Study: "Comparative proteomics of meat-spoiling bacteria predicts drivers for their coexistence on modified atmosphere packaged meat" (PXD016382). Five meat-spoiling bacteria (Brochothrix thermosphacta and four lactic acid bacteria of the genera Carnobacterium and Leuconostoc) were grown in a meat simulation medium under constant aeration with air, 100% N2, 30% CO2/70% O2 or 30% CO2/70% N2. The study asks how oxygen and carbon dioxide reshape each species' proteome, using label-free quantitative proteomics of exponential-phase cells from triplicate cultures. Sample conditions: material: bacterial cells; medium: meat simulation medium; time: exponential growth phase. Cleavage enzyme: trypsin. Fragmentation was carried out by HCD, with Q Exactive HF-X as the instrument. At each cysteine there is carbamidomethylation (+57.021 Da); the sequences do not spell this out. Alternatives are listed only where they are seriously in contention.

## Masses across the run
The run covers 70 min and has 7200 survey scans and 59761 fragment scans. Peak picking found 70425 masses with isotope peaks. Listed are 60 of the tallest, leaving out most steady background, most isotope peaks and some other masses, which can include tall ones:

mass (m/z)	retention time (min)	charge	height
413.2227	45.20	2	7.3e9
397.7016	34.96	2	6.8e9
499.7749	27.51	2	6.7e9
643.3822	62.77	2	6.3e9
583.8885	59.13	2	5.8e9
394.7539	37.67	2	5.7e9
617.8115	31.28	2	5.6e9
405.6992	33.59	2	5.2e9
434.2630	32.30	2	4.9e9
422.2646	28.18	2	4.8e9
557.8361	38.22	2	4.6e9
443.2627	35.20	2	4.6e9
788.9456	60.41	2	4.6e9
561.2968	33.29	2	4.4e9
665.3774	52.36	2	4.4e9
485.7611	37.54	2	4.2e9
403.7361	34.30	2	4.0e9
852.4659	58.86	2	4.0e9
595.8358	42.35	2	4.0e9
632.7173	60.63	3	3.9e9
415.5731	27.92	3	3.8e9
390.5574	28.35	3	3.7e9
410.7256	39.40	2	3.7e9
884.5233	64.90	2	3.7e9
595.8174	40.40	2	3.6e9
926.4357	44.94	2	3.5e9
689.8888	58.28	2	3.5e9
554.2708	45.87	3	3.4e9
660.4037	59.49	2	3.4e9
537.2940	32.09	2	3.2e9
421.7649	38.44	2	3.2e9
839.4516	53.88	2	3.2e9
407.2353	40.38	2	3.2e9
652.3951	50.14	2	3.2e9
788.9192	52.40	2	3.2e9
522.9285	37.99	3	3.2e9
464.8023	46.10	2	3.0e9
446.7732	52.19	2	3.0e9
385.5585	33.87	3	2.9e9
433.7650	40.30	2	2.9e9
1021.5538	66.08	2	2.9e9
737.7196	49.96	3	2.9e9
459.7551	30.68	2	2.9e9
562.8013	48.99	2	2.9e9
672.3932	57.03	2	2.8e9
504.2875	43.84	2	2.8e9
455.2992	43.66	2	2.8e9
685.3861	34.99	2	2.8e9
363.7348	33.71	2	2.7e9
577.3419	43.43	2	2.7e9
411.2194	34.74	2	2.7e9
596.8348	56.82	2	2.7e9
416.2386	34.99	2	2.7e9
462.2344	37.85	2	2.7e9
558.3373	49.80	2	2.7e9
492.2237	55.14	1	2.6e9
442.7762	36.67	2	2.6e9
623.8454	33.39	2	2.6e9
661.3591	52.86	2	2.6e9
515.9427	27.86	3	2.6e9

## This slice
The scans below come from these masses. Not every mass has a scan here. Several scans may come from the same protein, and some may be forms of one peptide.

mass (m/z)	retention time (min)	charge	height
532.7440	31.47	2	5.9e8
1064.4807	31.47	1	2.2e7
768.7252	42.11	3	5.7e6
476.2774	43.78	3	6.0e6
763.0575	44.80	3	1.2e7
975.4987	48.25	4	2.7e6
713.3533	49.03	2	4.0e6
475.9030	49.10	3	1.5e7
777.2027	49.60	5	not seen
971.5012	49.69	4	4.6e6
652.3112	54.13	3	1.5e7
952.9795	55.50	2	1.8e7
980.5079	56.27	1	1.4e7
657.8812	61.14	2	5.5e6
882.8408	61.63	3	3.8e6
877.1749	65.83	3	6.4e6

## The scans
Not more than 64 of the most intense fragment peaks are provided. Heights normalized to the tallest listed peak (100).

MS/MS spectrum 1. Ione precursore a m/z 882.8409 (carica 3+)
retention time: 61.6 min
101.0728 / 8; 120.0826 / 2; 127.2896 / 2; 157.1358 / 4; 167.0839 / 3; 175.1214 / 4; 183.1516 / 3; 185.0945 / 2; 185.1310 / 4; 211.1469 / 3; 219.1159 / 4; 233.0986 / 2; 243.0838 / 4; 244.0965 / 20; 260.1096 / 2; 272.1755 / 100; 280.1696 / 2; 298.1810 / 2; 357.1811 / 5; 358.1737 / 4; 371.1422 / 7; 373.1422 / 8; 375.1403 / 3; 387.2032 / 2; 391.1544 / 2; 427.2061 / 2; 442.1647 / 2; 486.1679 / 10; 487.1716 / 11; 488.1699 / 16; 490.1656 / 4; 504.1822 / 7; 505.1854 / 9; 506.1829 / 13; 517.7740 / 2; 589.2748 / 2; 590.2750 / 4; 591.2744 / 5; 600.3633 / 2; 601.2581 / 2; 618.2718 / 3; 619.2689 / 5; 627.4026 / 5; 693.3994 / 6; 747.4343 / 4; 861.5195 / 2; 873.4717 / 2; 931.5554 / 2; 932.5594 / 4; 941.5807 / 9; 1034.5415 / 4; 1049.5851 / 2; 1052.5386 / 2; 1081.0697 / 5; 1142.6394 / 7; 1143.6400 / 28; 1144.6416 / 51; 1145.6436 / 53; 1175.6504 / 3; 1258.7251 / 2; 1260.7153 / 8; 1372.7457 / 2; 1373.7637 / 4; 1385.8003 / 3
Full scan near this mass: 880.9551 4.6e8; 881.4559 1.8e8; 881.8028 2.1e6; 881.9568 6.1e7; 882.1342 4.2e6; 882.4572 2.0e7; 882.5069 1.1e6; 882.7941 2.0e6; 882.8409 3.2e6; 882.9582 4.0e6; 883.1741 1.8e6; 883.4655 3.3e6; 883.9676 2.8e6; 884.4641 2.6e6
Fragment annotation: nothing assigned
Peptide candidates: unassigned

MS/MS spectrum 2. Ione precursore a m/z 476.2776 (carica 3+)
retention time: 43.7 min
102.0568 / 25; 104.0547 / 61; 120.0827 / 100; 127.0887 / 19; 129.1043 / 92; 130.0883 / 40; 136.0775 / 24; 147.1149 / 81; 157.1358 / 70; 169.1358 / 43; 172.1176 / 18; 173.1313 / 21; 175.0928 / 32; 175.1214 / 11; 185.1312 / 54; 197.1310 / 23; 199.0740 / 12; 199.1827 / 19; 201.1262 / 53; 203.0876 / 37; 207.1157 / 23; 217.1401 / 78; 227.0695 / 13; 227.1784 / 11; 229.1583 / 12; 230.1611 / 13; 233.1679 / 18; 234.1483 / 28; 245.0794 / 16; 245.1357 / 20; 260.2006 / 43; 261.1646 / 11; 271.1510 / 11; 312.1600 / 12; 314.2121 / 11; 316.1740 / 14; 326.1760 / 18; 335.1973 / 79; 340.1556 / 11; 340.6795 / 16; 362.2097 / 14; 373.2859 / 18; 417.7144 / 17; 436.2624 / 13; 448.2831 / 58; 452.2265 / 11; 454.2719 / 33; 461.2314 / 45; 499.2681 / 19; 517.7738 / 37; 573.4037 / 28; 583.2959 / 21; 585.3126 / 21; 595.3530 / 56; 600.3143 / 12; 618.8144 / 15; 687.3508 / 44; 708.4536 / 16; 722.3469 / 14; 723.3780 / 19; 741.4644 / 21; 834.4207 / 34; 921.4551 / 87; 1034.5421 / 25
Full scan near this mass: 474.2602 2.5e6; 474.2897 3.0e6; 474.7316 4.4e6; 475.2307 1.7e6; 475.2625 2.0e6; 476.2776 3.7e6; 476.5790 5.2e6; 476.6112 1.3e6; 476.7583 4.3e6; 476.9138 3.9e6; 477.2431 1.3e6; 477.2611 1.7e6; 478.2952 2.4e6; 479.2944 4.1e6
Fragment annotation: y1 147.1149 | y2 260.2006 | y3 373.2859 | y5 573.4037 | y7 741.4644 | b4 454.2719 | b5 585.3126 | y1-H2O 129.1043 | y1-NH3 130.0883 | b4-H2O 436.2624 | imm. E 102.0568 | imm. M 104.0547
Peptide candidates:
- KPVEMTGE(-h2o)SLIIK (70%)
- KPVEMT(-h2o)GESLIIK (15%)
- other (15%)
Too few site-determining ions to place the modification firmly.

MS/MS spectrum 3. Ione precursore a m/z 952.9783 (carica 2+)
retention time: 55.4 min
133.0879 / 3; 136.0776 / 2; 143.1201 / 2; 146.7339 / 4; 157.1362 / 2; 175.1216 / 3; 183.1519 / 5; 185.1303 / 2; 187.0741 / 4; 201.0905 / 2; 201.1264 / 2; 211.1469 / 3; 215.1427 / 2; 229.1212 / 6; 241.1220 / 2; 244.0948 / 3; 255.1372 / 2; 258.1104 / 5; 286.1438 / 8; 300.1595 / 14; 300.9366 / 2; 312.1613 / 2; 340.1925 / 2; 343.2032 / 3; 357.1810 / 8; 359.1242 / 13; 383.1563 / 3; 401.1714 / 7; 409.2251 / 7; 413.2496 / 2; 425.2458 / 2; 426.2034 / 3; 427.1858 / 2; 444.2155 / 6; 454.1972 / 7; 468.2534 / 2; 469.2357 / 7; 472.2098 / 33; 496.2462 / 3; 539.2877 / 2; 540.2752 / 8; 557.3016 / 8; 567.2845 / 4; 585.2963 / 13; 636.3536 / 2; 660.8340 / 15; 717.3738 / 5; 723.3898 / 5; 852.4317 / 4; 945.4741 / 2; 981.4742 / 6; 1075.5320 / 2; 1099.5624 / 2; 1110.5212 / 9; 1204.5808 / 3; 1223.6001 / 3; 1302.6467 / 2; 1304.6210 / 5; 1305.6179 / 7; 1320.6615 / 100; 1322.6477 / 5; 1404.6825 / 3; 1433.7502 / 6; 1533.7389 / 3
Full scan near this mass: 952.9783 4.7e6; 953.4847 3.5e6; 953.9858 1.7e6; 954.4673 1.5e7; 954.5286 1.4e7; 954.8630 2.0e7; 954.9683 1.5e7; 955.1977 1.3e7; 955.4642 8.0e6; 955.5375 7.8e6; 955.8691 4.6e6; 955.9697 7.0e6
Fragment annotation: y1 175.1216 | y3 409.2251 | y5 636.3536 | y6 723.3898 | y7 852.4317 | y8 981.4742 | y9 1110.5212 | y10 1223.6001 | y11 1320.6615 | y11^2 660.8340 | y12 1433.7502 | y12^2 717.3738 | b3 286.1438 | b4 401.1714 | b5 472.2098 | b6 585.2963 | y11-H2O 1302.6467 | b5-H2O 454.1972 | b6-H2O 567.2845 | a5 444.2155 | a6 557.3016 | int. AL-CO 157.1362 | int. LP-CO 183.1519 | int. AL 185.1303 | int. DA 187.0741 | int. IS 201.1264 | int. LP 211.1469 | int. DI 229.1212 | int. IDA 300.1595 | int. PIE 340.1925 | int. PIEE 469.2357
Peptide candidates:
- GDIDALPIEEESNISFR (99%)

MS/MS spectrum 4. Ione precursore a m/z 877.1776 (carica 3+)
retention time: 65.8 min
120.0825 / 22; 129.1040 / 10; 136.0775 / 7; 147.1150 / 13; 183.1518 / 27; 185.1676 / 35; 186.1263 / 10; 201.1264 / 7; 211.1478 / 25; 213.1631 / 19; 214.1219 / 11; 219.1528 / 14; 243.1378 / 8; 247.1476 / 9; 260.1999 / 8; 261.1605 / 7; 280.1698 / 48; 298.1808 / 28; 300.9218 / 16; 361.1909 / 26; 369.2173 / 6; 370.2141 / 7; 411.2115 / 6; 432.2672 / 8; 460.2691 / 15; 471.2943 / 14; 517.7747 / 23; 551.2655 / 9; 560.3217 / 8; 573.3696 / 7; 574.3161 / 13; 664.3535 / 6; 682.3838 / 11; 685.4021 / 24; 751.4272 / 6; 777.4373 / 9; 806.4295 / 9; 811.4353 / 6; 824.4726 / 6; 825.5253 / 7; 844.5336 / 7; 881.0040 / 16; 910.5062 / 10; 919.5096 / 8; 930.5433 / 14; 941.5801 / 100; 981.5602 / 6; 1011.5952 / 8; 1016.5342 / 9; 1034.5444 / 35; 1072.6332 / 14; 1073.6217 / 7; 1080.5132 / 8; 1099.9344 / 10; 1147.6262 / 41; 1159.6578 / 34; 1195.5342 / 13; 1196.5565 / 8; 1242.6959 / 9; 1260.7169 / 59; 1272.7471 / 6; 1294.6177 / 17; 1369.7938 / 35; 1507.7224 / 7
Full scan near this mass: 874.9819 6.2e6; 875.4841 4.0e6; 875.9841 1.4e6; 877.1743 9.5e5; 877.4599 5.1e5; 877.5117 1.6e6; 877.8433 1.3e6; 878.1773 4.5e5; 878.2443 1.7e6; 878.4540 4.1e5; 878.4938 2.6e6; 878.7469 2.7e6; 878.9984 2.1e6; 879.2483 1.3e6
Fragment annotation: y1 147.1150 | y2 260.1999 | y5 573.3696 | y8 844.5336 | y9 941.5801 | y9^2 471.2943 | y10 1072.6332 | y11 1159.6578 | y12 1272.7471 | y13 1369.7938 | y13^2 685.4021 | y20^2 1073.6217 | b7 806.4295 | b8 919.5096 | b9 1034.5444 | b9^2 517.7747 | b10 1147.6262 | b10^2 574.3161 | b11 1260.7169 | y1-H2O 129.1040 | b9-H2O 1016.5342 | b11-H2O 1242.6959 | int. LP-CO 183.1518 | int. LS 201.1264 | int. LP 211.1478 | int. EI 243.1378 | int. PLS-H2O 280.1698 | int. PLS 298.1808 | int. PTGI 369.2173
Peptide candidates:
- EQLIAHNIDILPLSMPTGIIAEIK (90%)

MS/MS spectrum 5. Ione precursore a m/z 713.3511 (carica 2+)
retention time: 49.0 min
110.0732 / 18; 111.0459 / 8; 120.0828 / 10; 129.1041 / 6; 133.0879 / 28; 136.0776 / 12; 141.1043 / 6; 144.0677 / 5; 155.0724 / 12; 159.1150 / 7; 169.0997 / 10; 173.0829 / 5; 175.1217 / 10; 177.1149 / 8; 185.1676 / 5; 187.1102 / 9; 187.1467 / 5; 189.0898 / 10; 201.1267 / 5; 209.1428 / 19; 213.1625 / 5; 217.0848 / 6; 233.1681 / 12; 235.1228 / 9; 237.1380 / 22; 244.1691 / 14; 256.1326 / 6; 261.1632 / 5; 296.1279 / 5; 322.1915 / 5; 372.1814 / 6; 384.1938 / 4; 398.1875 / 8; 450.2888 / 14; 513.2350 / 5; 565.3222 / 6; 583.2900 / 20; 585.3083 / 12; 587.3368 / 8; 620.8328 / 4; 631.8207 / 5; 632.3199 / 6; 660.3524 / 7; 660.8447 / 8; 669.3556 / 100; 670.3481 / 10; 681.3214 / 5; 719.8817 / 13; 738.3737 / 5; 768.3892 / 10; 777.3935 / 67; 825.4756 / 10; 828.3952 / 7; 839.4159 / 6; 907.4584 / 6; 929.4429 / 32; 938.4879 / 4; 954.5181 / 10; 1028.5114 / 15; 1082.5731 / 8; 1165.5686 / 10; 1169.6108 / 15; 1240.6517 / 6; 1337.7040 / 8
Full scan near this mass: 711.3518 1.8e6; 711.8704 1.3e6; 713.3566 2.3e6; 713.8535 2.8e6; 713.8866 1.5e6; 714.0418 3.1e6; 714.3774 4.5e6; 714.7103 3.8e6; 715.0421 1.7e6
Fragment annotation: y1 175.1217 | y6 681.3214 | y7 828.3952 | y8 929.4429 | y9 1028.5114 | y10 1165.5686 | y10^2 583.2900 | y11^2 631.8207 | b3 398.1875 | imm. H 110.0732 | imm. F 120.0828 | imm. Y 136.0776 | y11^2 isotope 632.3199
Peptide candidates:
- YPHVTFFMNGGR (99%)

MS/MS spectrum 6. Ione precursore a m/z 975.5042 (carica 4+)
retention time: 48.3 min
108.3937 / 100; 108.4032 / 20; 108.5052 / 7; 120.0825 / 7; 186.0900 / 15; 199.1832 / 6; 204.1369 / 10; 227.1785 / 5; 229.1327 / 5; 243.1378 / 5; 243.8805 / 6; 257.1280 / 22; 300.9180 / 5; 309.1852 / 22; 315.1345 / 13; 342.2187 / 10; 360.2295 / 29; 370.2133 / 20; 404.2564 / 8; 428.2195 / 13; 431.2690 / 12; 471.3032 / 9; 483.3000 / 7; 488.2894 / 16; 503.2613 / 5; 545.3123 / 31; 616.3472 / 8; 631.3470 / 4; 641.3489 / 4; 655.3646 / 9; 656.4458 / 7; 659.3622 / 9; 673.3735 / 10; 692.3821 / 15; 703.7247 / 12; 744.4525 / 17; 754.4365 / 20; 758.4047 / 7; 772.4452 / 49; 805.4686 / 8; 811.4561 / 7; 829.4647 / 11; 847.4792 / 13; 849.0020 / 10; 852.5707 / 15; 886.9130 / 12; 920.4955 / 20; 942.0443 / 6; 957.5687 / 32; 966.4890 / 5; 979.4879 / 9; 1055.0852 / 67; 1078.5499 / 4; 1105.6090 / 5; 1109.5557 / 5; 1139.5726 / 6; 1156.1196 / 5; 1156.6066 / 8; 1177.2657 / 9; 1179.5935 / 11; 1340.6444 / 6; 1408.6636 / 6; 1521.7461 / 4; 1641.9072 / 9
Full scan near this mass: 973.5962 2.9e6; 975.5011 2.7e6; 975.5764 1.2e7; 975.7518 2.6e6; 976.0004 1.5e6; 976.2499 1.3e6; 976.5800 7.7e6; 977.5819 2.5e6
Fragment annotation: y6 656.4458 | y8 852.5707 | y16^2 849.0020 | y18^2 942.0443 | y20^2 1055.0852 | y20^3 703.7247 | y21^2 1105.6090 | y32^3 1139.5726 | y33^3 1177.2657 | b3 186.0900 | b4 257.1280 | b5 370.2133 | b6 483.3000 | b14 1340.6444 | b18-H2O^2 886.9130 | a4 229.1327 | a5 342.2187 | imm. F 120.0825
Peptide candidates:
- GGAAIIFADHGNSETM(ox)TTPEGEPHTAHTTVPVPVIVTK (90%)

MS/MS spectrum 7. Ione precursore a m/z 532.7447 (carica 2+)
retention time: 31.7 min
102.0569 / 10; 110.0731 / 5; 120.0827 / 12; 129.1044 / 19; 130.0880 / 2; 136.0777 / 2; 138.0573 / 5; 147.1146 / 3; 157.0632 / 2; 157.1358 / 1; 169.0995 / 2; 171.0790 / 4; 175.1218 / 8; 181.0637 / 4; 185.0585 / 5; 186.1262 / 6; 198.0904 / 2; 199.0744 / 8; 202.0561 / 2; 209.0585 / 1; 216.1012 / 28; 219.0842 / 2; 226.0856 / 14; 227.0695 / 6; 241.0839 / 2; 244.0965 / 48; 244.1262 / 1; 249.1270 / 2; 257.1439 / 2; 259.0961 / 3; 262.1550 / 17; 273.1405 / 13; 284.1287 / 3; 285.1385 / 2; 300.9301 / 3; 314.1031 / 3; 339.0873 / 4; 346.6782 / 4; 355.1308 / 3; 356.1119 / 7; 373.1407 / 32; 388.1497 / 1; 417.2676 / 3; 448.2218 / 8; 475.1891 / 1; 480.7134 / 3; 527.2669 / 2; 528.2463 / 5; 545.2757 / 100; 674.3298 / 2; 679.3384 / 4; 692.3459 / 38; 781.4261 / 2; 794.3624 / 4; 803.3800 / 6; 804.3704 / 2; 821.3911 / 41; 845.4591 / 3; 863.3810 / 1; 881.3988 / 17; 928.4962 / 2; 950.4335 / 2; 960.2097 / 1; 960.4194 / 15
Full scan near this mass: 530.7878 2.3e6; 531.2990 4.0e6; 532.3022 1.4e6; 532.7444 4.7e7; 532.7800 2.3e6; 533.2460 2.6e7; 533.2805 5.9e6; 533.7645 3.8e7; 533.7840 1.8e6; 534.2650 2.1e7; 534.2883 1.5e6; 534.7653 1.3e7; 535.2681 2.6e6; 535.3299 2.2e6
Fragment annotation: y1 175.1218 | y2 262.1550 | y4 448.2218 | y5 545.2757 | y5^2 273.1405 | y6 692.3459 | y6^2 346.6782 | y7 821.3911 | y8 950.4335 | b2 244.0965 | b3 373.1407 | y5-H2O 527.2669 | y5-NH3 528.2463 | y6-H2O 674.3298 | y7-H2O 803.3800 | y7-NH3 804.3704 | b2-H2O 226.0856 | b2-NH3 227.0695 | b3-H2O 355.1308 | b3-NH3 356.1119 | a2 216.1012 | int. EE-H2O 241.0839 | int. EE 259.0961 | int. PGE 284.1287 | imm. E 102.0569 | imm. F 120.0827
Peptide candidates:
- NEEFPGESR (99%)

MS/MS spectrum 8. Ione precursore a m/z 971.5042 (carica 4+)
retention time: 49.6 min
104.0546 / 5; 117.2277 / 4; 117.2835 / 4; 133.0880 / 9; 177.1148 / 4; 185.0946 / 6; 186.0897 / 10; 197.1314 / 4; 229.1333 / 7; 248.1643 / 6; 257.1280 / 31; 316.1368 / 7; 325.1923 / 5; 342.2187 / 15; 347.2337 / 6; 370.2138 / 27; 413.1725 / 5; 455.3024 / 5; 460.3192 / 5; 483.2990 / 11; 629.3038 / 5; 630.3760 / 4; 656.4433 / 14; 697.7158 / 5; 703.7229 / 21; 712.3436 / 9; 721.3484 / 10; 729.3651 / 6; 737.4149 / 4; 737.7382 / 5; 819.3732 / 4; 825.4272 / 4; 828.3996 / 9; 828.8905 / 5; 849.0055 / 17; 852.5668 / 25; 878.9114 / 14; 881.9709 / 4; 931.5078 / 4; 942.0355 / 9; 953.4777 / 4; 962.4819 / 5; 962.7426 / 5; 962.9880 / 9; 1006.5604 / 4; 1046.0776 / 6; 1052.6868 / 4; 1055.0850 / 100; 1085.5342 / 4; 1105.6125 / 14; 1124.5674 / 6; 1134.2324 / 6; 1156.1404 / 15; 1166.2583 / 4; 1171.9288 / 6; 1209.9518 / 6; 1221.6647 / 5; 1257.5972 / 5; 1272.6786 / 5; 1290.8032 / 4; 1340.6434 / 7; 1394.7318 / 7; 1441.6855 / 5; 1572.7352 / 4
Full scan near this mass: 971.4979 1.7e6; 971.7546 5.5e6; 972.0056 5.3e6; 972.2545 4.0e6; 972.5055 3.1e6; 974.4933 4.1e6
Relative to scan 6, the neutral mass is about 16.00 Da lighter. Recurring here: scan 6's b14, y6, y8, y16^2, y18^2, y20^2, y20^3 and y21^2. Moved by the same mass, divided by the ion's charge: that scan's y32^3 to 1134.2324, y33^3 to 1171.9288.
Fragment annotation: y2 248.1643 | y3 347.2337 | y4 460.3192 | y6 656.4433 | y8 852.5668 | y10 1052.6868 | y12 1290.8032 | y16^2 849.0055 | y18^2 942.0355 | y19^2 1006.5604 | y20^2 1055.0850 | y20^3 703.7229 | y21^2 1105.6125 | y21^3 737.4149 | y22^2 1156.1404 | y23^2 1221.6647 | y32^3 1134.2324 | y33^3 1171.9288 | b3 186.0897 | b4 257.1280 | b5 370.2138 | b6 483.2990 | b7 630.3760 | b12 1124.5674 | b14 1340.6434 | b15 1441.6855 | b15^2 721.3484 | b16 1572.7352 | y20-H2O^2 1046.0776 | b15-H2O^2 712.3436 | b18-H2O^2 878.9114 | a4 229.1333 | a5 342.2187 | a6 455.3024 | int. VP 197.1314 | int. PEGE 413.1725 | imm. M 104.0546
Peptide candidates:
- GGAAIIFADHGNSETMTTPEGEPHTAHTTVPVPVIVTK (99%)

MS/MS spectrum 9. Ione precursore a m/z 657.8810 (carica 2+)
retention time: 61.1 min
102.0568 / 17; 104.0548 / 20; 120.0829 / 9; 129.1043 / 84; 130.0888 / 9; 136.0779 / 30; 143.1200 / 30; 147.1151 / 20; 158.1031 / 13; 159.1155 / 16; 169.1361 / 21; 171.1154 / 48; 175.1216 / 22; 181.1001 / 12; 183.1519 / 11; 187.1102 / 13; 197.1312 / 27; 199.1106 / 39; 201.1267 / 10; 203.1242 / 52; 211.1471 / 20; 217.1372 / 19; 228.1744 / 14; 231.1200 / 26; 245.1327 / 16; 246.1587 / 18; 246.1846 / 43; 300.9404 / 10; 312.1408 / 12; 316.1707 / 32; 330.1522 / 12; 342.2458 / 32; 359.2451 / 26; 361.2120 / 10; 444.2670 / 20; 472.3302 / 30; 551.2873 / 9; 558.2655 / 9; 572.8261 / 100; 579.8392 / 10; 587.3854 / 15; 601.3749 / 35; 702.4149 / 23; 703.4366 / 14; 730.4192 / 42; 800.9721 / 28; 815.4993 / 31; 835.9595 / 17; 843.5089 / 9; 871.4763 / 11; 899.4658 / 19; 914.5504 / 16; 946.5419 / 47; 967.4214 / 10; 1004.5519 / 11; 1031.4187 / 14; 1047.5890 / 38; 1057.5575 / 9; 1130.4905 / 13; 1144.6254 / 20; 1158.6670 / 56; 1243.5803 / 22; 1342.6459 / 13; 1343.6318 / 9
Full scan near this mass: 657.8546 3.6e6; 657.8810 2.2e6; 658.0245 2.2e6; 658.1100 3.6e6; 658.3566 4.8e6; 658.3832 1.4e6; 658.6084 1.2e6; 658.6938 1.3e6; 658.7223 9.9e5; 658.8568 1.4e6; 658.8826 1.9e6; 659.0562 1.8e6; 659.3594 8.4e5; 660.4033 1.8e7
Fragment annotation: y1 147.1151 | y2 246.1846 | y3 361.2120 | y5 587.3854 | y6 702.4149 | y7 815.4993 | y8 946.5419 | y9 1047.5890 | y10^2 572.8261 | b2 171.1154 | y1-H2O 129.1043 | y1-NH3 130.0888 | y2-H2O 228.1744 | a2 143.1200 | int. PTM-H2O 312.1408 | int. PTM 330.1522 | int. PTMLD 558.2655 | imm. M 104.0548
Peptide candidates:
- VAPTMLDLLDVK (99%)

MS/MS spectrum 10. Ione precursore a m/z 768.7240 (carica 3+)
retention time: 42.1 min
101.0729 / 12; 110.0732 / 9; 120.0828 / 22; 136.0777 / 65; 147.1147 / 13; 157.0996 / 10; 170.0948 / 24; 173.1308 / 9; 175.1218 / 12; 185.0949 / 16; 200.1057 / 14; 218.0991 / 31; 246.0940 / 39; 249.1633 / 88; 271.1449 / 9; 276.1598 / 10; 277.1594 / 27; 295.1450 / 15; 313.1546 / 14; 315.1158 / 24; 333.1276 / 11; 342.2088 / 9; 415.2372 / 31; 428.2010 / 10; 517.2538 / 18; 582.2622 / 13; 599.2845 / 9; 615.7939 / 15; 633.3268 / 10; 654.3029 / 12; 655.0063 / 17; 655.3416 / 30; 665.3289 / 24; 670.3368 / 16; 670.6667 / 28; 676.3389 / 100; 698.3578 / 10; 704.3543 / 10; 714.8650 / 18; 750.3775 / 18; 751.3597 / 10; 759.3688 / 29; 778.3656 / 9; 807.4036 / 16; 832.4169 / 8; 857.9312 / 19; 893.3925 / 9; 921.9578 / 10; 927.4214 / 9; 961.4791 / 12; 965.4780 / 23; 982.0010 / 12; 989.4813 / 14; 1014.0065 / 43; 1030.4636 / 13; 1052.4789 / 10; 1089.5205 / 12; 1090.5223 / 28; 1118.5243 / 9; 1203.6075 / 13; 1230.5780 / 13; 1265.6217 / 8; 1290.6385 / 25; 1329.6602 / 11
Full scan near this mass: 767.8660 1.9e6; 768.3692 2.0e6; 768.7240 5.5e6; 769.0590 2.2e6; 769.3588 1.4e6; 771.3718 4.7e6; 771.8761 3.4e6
Fragment annotation: y1 175.1218 | y5 517.2538 | y9 1030.4636 | y11 1230.5780 | y11^2 615.7939 | y12 1329.6602 | y12^2 665.3289 | y13^2 714.8650 | y14^2 750.3775 | y15^2 807.4036 | y16^2 857.9312 | y17^2 921.9578 | y18^2 965.4780 | y19^2 1014.0065 | y19^3 676.3389 | b2 277.1594 | y12-CH4SO^2 633.3268 | y19-CH4SO^2 982.0010 | a2 249.1633 | int. PSQ-H2O 295.1450 | int. PSQ 313.1546 | int. PSQTNA 599.2845 | imm. Q 101.0729 | imm. H 110.0732 | imm. Y 136.0777
Peptide candidates:
- YLPSQTNAVVSITQM(ox)HGGNNR as its M+1 isotope (98%)

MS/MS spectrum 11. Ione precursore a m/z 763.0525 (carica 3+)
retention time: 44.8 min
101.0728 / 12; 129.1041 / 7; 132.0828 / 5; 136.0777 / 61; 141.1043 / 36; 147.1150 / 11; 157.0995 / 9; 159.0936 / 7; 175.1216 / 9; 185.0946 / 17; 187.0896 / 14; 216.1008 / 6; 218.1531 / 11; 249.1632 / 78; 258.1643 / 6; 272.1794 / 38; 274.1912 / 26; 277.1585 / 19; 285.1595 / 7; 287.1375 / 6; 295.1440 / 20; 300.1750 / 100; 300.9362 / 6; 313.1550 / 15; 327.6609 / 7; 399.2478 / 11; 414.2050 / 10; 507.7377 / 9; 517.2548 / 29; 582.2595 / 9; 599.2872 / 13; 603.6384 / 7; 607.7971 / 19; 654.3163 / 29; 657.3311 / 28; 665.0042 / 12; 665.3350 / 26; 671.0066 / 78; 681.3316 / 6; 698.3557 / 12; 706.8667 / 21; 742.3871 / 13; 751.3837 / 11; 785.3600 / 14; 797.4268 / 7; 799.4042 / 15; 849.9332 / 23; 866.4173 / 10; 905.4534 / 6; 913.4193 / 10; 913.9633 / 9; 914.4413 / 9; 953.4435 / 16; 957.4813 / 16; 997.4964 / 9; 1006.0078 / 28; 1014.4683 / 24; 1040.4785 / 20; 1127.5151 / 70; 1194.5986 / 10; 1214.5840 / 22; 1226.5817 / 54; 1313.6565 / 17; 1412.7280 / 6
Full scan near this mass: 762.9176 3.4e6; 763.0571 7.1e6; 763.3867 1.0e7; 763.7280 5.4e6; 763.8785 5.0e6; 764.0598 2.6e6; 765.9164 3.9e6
Fragment annotation: y1 175.1216 | y5 517.2548 | y6 654.3163 | y6^2 327.6609 | y7 785.3600 | y8 913.4193 | y9 1014.4683 | y9^2 507.7377 | y11 1214.5840 | y11^2 607.7971 | y12 1313.6565 | y12^2 657.3311 | y13 1412.7280 | y13^2 706.8667 | y14^2 742.3871 | y15^2 799.4042 | y16^2 849.9332 | y17^2 913.9633 | y18^2 957.4813 | y19^2 1006.0078 | y19^3 671.0066 | b2 277.1585 | y11-NH3^2 599.2872 | y13-NH3^2 698.3557 | y19-NH3^2 997.4964 | a2 249.1632 | int. PS-CO 157.0995 | int. PS 185.0946 | int. SQ 216.1008 | int. NAV 285.1595 | int. TNA 287.1375 | int. PSQ-H2O 295.1440 | int. PSQ 313.1550 | int. PSQT 414.2050 | imm. Q 101.0728 | imm. Y 136.0777
Peptide candidates:
- YLPSQTNAVVSITQMHGGNNR (90%)
Another precursor seems to contribute: LWVSSSDYQADVR (2+, m/z 763.38): y2 274.1912 | b2 300.1750 | b3 399.2478 | y6 751.3837 | y7 866.4173 | y8 953.4435 | y9 1040.4785 | y10 1127.5151 | y11 1226.5817

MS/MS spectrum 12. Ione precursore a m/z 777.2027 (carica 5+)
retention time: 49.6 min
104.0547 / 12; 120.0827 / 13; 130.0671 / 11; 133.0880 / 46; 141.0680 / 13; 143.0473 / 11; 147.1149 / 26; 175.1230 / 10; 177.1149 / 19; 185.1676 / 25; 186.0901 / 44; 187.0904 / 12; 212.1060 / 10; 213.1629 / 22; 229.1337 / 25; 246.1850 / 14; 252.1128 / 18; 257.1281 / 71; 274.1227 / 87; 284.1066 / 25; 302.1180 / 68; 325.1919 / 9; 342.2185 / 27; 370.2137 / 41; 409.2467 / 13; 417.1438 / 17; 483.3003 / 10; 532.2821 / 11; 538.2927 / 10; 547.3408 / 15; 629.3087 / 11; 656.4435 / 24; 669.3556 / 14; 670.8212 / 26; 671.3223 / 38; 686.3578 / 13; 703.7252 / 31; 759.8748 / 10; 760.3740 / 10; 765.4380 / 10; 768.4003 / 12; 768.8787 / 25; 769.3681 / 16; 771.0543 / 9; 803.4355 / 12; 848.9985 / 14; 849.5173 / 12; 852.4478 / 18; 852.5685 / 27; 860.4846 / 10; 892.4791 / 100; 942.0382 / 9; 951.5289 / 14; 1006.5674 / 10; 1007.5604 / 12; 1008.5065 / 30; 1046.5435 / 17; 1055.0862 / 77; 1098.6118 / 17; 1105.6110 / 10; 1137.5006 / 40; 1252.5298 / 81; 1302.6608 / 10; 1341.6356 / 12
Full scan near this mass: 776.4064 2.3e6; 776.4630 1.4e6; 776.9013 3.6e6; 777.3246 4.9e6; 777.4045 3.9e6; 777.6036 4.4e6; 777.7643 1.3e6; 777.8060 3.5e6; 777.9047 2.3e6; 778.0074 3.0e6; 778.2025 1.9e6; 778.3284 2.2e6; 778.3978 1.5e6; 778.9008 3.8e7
Fragment annotation: y1 147.1149 | y6 656.4435 | y8 852.5685 | y16^2 848.9985 | y18^2 942.0382 | y19^2 1006.5674 | y20^2 1055.0862 | y20^3 703.7252 | y21^2 1105.6110 | b3 186.0901 | b4 257.1281 | b5 370.2137 | b6 483.3003 | a4 229.1337 | a5 342.2185 | imm. M 104.0547 | imm. F 120.0827
Peptide candidates:
- GGAAIIFADHGN(-nh3)SETM(ox)TTPEGEPHTAHTTVPVPVIVTK (30%)
- other (70%)

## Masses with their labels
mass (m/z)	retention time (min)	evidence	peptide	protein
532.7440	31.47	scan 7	NEEFPGESR	pgm
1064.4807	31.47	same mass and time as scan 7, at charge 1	NEEFPGESR	pgm
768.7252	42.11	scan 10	YLPSQTNAVVSITQM(ox)HGGNNR as its M+1 isotope	Amidohydrolase (A0A1D2LSW8)
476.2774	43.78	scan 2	KPVEMTGE(-h2o)SLIIK (site uncertain)	pgm
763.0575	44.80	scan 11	YLPSQTNAVVSITQMHGGNNR	Amidohydrolase (A0A1D2LSW8)
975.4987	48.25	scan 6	GGAAIIFADHGNSETM(ox)TTPEGEPHTAHTTVPVPVIVTK	pgm
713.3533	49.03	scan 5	YPHVTFFMNGGR	pgm
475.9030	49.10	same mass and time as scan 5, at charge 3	YPHVTFFMNGGR	pgm
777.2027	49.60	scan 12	GGAAIIFADHGN(-nh3)SETM(ox)TTPEGEPHTAHTTVPVPVIVTK (only a guess)	pgm, if the peptide is right
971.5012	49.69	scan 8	GGAAIIFADHGNSETMTTPEGEPHTAHTTVPVPVIVTK	pgm
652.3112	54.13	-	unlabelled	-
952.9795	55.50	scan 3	GDIDALPIEEESNISFR	Amidohydrolase (A0A1D2LSW8)
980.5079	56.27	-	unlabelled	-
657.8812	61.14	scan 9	VAPTMLDLLDVK	pgm
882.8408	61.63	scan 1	unlabelled	-
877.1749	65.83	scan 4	EQLIAHNIDILPLSMPTGIIAEIK	Amidohydrolase (A0A1D2LSW8)

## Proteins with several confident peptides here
- Scans 2, 5, 6, 7, 8 and 9: 5 peptides of 2,3-bisphosphoglycerate-independent phosphoglycerate mutase (pgm, A0A2X0R8V4). These scans cover residues 335-355, 434-471 and 485-509 of its 509 residues. Scan 12 may belong here too.
- Scans 3, 4, 10 and 11: 3 peptides of Amidohydrolase (CNY62_06760, A0A1D2LSW8). These scans cover residues 34-57, 69-85 and 217-237 of its 380 residues.